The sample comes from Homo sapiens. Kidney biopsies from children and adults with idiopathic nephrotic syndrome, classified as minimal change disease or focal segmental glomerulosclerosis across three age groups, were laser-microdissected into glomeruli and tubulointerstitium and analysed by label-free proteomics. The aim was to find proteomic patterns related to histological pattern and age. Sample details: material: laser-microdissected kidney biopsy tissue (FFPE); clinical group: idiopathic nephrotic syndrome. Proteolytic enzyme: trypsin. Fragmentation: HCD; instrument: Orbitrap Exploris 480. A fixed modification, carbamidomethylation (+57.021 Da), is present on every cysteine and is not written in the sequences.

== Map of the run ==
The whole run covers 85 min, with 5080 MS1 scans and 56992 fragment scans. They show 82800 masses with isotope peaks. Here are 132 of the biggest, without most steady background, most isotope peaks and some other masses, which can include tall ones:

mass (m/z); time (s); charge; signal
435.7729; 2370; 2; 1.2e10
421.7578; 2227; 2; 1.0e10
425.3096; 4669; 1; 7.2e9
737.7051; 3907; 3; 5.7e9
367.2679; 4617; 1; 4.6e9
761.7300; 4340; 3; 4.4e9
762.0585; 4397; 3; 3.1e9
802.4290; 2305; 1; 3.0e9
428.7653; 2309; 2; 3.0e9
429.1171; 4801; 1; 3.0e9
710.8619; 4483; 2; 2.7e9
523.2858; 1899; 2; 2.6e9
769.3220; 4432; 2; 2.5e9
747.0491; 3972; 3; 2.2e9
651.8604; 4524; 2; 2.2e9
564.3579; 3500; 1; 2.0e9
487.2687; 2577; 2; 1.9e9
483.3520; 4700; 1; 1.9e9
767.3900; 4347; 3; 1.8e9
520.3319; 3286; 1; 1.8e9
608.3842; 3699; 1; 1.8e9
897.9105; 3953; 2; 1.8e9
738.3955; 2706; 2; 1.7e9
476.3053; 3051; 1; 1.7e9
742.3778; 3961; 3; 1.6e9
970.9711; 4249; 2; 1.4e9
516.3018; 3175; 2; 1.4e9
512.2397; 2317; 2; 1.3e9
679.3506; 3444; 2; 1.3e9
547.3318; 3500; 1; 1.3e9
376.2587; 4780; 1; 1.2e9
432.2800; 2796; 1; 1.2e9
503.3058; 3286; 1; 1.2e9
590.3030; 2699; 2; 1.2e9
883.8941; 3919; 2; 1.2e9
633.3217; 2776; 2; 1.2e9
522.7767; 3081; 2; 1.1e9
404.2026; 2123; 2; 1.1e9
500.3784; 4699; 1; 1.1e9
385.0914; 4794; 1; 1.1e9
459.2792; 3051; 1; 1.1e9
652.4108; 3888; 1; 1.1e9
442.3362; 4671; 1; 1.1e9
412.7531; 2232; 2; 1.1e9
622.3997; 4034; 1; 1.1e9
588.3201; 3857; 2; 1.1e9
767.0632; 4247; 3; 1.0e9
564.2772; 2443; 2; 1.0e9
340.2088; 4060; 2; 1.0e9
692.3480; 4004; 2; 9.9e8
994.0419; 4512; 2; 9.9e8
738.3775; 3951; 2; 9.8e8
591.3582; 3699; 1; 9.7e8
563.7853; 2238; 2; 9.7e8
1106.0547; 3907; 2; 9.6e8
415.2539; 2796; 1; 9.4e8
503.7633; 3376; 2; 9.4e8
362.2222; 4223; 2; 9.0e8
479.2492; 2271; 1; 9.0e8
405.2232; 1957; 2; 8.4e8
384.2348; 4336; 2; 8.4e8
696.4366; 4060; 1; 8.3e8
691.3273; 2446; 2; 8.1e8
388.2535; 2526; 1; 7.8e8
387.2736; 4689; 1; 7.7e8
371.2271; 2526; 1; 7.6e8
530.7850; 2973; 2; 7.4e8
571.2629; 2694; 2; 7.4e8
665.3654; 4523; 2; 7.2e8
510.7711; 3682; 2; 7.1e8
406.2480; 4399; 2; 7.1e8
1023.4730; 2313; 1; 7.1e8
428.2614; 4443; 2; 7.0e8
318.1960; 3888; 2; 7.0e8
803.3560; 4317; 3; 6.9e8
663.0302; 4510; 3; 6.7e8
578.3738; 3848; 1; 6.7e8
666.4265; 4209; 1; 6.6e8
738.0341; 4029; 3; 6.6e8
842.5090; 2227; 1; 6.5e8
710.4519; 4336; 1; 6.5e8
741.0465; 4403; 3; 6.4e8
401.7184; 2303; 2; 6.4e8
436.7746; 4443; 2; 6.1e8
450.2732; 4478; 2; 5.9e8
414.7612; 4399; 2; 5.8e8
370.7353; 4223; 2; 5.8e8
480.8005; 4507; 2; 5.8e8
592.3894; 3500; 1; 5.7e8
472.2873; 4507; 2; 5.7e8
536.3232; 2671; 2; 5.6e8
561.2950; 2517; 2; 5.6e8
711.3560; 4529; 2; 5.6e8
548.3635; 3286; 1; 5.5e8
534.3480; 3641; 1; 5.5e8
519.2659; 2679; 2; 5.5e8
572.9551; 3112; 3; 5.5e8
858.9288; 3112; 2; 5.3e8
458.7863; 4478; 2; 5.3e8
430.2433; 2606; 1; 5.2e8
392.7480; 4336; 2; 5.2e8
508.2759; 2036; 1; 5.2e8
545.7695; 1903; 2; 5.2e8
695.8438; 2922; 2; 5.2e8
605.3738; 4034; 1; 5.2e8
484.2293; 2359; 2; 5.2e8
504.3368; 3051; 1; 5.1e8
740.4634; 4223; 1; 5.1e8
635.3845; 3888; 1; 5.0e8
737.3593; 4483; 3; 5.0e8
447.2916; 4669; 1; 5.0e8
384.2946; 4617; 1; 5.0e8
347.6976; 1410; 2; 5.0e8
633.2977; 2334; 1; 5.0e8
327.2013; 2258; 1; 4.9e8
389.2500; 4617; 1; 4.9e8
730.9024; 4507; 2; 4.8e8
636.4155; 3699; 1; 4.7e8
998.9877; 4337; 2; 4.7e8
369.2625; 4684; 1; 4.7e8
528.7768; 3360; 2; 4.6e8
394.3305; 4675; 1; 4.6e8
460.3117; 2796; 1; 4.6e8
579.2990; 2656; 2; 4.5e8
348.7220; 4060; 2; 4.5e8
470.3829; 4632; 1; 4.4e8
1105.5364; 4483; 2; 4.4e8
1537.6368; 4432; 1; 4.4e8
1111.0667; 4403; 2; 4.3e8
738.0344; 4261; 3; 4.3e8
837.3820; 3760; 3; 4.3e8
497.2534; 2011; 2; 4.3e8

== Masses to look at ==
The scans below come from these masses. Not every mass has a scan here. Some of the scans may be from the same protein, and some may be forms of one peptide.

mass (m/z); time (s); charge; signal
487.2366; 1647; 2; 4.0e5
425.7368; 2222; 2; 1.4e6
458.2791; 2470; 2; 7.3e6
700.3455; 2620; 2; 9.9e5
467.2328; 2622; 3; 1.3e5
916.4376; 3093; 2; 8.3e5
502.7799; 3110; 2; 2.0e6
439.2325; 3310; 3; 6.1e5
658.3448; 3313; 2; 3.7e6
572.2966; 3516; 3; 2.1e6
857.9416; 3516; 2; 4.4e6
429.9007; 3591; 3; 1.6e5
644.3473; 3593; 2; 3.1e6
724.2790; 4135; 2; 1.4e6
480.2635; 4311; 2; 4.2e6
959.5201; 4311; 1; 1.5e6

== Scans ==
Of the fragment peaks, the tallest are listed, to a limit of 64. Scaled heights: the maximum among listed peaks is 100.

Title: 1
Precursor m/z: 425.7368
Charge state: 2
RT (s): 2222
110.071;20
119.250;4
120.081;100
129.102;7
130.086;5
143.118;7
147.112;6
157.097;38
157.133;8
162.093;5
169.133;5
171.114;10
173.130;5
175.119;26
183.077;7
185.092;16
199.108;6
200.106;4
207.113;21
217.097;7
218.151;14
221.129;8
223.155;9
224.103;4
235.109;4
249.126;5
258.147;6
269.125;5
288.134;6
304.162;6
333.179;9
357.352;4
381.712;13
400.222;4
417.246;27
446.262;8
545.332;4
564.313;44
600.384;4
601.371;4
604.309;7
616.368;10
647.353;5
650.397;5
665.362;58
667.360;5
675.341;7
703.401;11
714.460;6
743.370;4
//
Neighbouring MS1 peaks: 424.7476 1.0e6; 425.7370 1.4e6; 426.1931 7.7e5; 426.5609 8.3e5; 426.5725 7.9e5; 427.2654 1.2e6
Proposed peptide: FSAVIDAK [0.99]
Annotated peaks: imm. F (120.081) | y1-H2O (129.102) | y1-NH3 (130.086) | y1 (147.112) | a2 (207.113) | b2-H2O (217.097) | y2 (218.151) | b2 (235.109) | int(SAV) (258.147) | b3-H2O (288.134) | y3 (333.179) | y4 (446.262) | y5 (545.332) | y6 (616.368) | y7 (703.401)

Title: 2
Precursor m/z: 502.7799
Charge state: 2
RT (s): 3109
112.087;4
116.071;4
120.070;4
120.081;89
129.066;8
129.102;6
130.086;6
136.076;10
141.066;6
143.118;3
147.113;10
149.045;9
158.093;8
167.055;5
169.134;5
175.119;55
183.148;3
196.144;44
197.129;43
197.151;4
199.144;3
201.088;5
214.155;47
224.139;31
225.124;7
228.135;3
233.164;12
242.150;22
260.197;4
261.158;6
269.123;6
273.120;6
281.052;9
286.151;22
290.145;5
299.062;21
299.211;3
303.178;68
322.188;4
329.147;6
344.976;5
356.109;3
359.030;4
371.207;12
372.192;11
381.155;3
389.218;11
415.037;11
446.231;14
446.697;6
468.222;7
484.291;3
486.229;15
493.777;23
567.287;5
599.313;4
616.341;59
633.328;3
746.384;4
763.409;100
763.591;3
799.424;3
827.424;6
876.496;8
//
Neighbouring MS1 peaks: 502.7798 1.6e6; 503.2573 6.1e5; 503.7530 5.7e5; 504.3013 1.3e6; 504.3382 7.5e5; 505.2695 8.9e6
Proposed peptide: QLFLGGVDR [0.99]
Annotated peaks: imm. R-NH3 (112.087) | imm. F (120.081) | y1-NH3 (158.093) | y1 (175.119) | a2 (214.155) | b2-H2O (224.139) | b2-NH3 (225.124) | int(LGG) (228.135) | int(LF-CO) (233.164) | b2 (242.150) | int(LF) (261.158) | y2-NH3 (273.120) | y2 (290.145) | int(GGVD) (329.147) | b3-H2O (371.207) | b3-NH3 (372.192) | b3 (389.218) | y4 (446.231) | b4-H2O (484.291) | y5-NH3 (486.229) | parent-H2O^2 (493.777) | b6-NH3 (599.313) | b6 (616.341) | y7-NH3 (746.384) | y7 (763.409) | y8 (876.496)

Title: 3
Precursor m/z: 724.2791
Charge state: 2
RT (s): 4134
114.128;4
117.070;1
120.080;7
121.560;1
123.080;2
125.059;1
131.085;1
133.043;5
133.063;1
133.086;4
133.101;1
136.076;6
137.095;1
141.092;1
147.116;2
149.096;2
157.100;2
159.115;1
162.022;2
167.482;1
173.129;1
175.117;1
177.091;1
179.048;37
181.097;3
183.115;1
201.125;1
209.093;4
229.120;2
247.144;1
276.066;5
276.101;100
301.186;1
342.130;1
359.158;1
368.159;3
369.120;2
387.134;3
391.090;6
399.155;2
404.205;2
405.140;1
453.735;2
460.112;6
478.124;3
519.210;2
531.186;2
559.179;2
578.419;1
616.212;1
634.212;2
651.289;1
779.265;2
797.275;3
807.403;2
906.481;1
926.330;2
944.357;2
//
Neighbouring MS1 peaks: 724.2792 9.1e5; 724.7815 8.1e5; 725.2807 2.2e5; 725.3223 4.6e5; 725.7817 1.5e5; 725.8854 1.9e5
Proposed peptide: CDDSVGYFVEPC [0.99]
Annotated peaks: imm. F (120.080) | a1 (133.043) | imm. Y (136.076) | y1 (179.048) | int(VE-CO) (201.125) | int(VE) (229.120) | int(FV) (247.144) | b2 (276.066) | y2 (276.101) | int(DSVG) (359.158) | int(GYF) (368.159) | y3-H2O (387.134) | b3 (391.090) | y3 (405.140) | b4-H2O (460.112) | b4 (478.124) | b5-H2O (559.179) | b6-H2O (616.212) | b6 (634.212) | y5 (651.289) | b7-H2O (779.265) | b7 (797.275) | b8-H2O (926.330) | b8 (944.357)

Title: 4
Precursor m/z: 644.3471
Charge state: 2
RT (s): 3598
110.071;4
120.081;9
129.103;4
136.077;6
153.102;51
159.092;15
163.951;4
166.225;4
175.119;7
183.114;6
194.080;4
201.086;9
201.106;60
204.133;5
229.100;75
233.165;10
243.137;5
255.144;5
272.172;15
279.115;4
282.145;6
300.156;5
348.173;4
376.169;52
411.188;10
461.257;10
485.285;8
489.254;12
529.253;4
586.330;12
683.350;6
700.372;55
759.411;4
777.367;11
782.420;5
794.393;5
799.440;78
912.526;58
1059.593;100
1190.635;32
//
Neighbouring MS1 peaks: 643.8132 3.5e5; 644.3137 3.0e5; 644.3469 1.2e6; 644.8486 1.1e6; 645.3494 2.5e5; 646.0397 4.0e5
Proposed peptide: PMFIVNTNVPR [0.99]
Annotated peaks: imm. F (120.081) | y1 (175.119) | a2 (201.106) | b2 (229.100) | y2-NH3 (255.144) | y2 (272.172) | int(MF) (279.115) | a3 (348.173) | b3 (376.169) | a4 (461.257) | y4 (485.285) | b4 (489.254) | y5 (586.330) | y6-NH3 (683.350) | y6 (700.372) | y7-NH3 (782.420) | y7 (799.440) | y8 (912.526) | y9 (1059.593) | y10 (1190.635)

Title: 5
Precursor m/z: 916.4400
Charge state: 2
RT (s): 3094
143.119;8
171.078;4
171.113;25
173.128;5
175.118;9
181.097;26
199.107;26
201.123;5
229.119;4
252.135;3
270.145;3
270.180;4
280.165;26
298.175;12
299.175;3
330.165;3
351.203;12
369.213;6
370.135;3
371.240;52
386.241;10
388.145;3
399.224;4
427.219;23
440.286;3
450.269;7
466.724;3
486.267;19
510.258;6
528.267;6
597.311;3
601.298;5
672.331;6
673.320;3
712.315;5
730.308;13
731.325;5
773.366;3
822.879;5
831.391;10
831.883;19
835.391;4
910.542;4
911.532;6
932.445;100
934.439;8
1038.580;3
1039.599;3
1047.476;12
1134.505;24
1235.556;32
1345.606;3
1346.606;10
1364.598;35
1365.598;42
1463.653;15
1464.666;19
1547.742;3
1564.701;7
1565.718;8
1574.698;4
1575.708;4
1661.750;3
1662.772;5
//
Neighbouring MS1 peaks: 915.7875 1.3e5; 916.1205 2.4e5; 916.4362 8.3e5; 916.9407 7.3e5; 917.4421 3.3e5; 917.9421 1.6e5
Proposed peptide: VAPTVETSDPYADDPVR [0.99]
Annotated peaks: a2 (143.119) | b2 (171.113) | int(TV-CO) (173.128) | y1 (175.118) | int(PT-H2O) (181.097) | int(PT) (199.107) | int(TV) (201.123) | int(VE) (229.119) | int(APT-H2O) (252.135) | int(APT) (270.145) | int(PTV-H2O) (280.165) | int(PTV) (298.175) | int(TVE) (330.165) | b4-H2O (351.203) | b4 (369.213) | y3 (371.240) | int(PTVE) (427.219) | b5-H2O (450.269) | y8^2 (466.724) | y4 (486.267) | int(PTVET) (528.267) | y5 (601.298) | y6 (672.331) | y15-NH3^2 (822.879) | y15^2 (831.391) | y7 (835.391) | y8 (932.445) | y9 (1047.476) | y10 (1134.505) | y11 (1235.556) | b13 (1346.606) | y12 (1364.598) | y12 13C (1365.598) | y13 (1463.653) | y13 13C (1464.666) | y14 (1564.701) | y15 (1661.750)

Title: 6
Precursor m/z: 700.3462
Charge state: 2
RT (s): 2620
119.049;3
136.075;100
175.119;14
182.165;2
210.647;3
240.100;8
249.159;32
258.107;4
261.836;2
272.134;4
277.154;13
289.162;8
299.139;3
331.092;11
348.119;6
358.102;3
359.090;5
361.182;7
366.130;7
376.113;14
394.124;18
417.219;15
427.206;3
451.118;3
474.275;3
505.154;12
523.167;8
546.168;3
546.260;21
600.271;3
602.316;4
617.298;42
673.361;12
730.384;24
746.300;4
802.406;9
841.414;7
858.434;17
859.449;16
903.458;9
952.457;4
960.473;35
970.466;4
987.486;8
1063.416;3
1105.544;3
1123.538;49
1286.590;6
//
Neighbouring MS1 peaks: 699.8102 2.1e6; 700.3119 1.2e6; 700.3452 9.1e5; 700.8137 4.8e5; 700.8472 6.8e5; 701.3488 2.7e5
Proposed peptide: IYYGTEAQIGER [0.99]
Annotated peaks: imm. Y (136.075) | y1 (175.119) | a2 (249.159) | b2 (277.154) | y3 (361.182) | y6 (673.361) | y7 (802.406) | y8 (903.458) | y9 (960.473) | y10 (1123.538) | y11 (1286.590)

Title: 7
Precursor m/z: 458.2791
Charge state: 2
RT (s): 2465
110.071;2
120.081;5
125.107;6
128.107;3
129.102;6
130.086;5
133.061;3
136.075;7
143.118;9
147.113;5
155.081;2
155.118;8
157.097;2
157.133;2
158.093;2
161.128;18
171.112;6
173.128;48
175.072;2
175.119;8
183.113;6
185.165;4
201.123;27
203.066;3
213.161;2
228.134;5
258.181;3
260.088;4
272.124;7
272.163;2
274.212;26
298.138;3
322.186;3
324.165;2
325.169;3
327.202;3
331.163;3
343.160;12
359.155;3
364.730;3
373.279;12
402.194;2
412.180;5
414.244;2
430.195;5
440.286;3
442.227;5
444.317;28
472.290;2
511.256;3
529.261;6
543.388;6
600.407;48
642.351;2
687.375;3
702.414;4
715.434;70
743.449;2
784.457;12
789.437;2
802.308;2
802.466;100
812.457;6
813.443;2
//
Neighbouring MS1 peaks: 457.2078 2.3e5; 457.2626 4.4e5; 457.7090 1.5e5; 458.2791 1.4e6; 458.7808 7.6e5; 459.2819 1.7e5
Proposed peptide: LSDVQLIK [0.98]
Annotated peaks: y1-H2O (129.102) | y1-NH3 (130.086) | y1 (147.113) | a2 (173.128) | int(SD-CO) (175.072) | b2-H2O (183.113) | b2 (201.123) | int(SD) (203.066) | int(VQ) (228.134) | b3-H2O (298.138) | int(DVQ) (343.160) | y3 (373.279) | int(SDVQ) (430.195) | y5 (600.407) | y6 (715.434) | y7-H2O (784.457) | y7 (802.466)

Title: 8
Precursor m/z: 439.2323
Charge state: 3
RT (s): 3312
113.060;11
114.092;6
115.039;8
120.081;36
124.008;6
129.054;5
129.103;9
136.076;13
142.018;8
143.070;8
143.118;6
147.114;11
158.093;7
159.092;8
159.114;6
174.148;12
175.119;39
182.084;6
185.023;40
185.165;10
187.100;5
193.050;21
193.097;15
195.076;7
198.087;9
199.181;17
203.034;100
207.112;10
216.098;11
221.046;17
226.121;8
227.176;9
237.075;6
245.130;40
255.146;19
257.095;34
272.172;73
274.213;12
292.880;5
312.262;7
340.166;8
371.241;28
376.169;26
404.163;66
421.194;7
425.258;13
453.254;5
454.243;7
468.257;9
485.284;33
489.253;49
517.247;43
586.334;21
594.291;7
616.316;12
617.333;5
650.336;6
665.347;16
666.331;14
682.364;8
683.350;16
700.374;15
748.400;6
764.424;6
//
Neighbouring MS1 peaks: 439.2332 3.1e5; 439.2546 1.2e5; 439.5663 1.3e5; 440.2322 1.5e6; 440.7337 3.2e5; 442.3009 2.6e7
Relative to scan 4, the neutral mass is about 28.00 Da heavier. Recurring here: that scan's y1, y2, y4, y5 and y6. Shifted by that mass: scan 4's b2 to 257.095, b3 to 404.163, b4 to 517.247.
Proposed peptide: [Formyl]-PMFIVNTNVPR [0.90]
Annotated peaks: imm. F (120.081) | y1-NH3 (158.093) | y1 (175.119) | int(NT-H2O) (198.087) | int(NT) (216.098) | y2-NH3 (255.146) | b2 (257.095) | y2 (272.172) | y3 (371.241) | a3 (376.169) | b3 (404.163) | y4-NH3 (468.257) | y4 (485.284) | a4 (489.253) | b4 (517.247) | y5 (586.334) | b5 (616.316) | y6-H2O (682.364) | y6-NH3 (683.350) | y6 (700.374)

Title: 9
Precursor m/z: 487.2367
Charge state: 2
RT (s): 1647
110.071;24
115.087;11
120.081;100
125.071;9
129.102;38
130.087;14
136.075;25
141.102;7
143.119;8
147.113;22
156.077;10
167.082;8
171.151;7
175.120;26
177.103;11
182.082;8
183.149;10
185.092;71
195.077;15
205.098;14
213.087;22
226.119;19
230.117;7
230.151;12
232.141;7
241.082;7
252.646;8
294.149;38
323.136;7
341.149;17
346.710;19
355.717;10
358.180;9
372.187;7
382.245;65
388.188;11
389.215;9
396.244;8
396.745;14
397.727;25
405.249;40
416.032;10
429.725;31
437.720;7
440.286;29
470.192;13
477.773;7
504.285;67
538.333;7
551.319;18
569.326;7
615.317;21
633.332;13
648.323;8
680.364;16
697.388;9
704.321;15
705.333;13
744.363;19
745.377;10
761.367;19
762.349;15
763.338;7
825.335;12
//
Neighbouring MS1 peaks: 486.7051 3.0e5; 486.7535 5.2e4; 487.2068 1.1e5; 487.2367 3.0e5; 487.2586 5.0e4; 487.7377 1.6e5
Proposed peptide: DPQEPIM[Oxidation]K [0.99]
Annotated peaks: y1-H2O (129.102) | y1-NH3 (130.087) | y1 (147.113) | a2 (185.092) | b2-H2O (195.077) | b2 (213.087) | y2-CH4SO (230.151) | y4^2 (252.646) | y2 (294.149) | b3-H2O (323.136) | b3 (341.149) | int(PIM[Oxidation]) (358.180) | y6-H2O^2 (372.187) | y7-CH4SO^2 (397.727) | y7^2 (429.725) | y4-CH4SO (440.286) | b4 (470.192) | y4 (504.285) | y5-H2O (615.317) | y5 (633.332) | y6-CH4SO (697.388) | y6-NH3 (744.363)

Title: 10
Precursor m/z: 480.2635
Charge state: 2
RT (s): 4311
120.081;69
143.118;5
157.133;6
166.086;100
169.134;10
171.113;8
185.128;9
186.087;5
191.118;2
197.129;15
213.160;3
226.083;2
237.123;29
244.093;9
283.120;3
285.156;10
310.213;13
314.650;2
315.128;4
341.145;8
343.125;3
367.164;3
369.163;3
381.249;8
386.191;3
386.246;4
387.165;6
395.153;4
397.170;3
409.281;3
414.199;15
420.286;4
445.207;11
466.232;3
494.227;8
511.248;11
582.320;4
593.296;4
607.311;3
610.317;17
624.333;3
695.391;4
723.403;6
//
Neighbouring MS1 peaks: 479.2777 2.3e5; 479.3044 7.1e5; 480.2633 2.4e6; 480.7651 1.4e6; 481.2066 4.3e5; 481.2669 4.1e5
Proposed peptide: VANEPVLAF [0.99]
Annotated peaks: imm. F (120.081) | a2 (143.118) | int(LA-CO) (157.133) | y1 (166.086) | int(PV-CO) (169.134) | b2 (171.113) | int(LA) (185.128) | int(AN) (186.087) | int(PV) (197.129) | int(VL) (213.160) | int(NE-H2O) (226.083) | y2 (237.123) | int(NE) (244.093) | b3 (285.156) | int(PVL) (310.213) | int(ANE) (315.128) | int(NEP) (341.145) | int(PVLA) (381.249) | b4-NH3 (397.170) | b4 (414.199) | b5-NH3 (494.227) | b5 (511.248) | a6 (582.320) | b6-NH3 (593.296) | b6 (610.317) | b7 (723.403)

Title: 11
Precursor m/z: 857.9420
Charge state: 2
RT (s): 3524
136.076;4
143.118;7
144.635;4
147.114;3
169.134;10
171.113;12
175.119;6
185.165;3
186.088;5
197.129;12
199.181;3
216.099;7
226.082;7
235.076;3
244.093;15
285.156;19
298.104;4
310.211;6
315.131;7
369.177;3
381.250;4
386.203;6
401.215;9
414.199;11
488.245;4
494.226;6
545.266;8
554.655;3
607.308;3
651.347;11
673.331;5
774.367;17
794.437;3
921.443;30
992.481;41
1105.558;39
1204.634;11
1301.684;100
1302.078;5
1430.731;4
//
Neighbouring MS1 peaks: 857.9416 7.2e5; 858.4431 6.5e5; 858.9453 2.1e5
Compared with scan 10, the neutral mass is about 755.36 Da heavier. Recurring here: that scan's b2, b3 and b4. Moved by the same mass: scan 10's y1 to 921.443 (y8 here), y2 to 992.481 (y9 here).
Proposed peptide: VANEPVLAFTQGSPER [0.99]
Annotated peaks: a2 (143.118) | int(PV-CO) (169.134) | b2 (171.113) | y1 (175.119) | int(AN) (186.088) | int(PV) (197.129) | int(NE-CO) (216.099) | int(NE-H2O) (226.082) | int(NE) (244.093) | b3 (285.156) | int(PVL) (310.211) | int(ANE) (315.131) | int(PVLA) (381.250) | a4 (386.203) | y3 (401.215) | b4 (414.199) | y4 (488.245) | b5-NH3 (494.226) | y5 (545.266) | y12^2 (651.347) | y6 (673.331) | y7 (774.367) | b8 (794.437) | y8 (921.443) | y9 (992.481) | y10 (1105.558) | y11 (1204.634) | y12 (1301.684) | y13 (1430.731)

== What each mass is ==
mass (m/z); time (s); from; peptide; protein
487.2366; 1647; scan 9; DPQEPIM[Oxidation]K; ALDH4A1
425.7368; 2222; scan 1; FSAVIDAK; ALDH4A1
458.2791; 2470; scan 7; LSDVQLIK; RPLP0 (or a close relative)
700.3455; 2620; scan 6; IYYGTEAQIGER; TGM1
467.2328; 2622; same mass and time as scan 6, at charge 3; IYYGTEAQIGER; TGM1
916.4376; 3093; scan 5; VAPTVETSDPYADDPVR; SUOX
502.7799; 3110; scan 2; QLFLGGVDR; SLC25A4
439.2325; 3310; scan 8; [Formyl]-PMFIVNTNVPR; MIF
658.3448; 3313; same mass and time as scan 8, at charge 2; [Formyl]-PMFIVNTNVPR; MIF
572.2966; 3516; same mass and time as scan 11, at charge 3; VANEPVLAFTQGSPER; ALDH4A1
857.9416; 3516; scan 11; VANEPVLAFTQGSPER; ALDH4A1
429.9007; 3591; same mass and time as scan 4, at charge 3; PMFIVNTNVPR; MIF
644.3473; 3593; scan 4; PMFIVNTNVPR; MIF
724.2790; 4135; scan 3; CDDSVGYFVEPC; ALDH4A1
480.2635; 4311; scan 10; VANEPVLAF; ALDH4A1
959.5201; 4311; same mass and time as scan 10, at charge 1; VANEPVLAF; ALDH4A1

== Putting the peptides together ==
- Scans 1, 3, 9, 10 and 11: 5 peptides of Delta-1-pyrroline-5-carboxylate dehydrogenase, mitochondrial (ALDH4A1, P30038). These scans cover residues 32-47, 388-395, 421-432 and 438-445 of its 563 residues.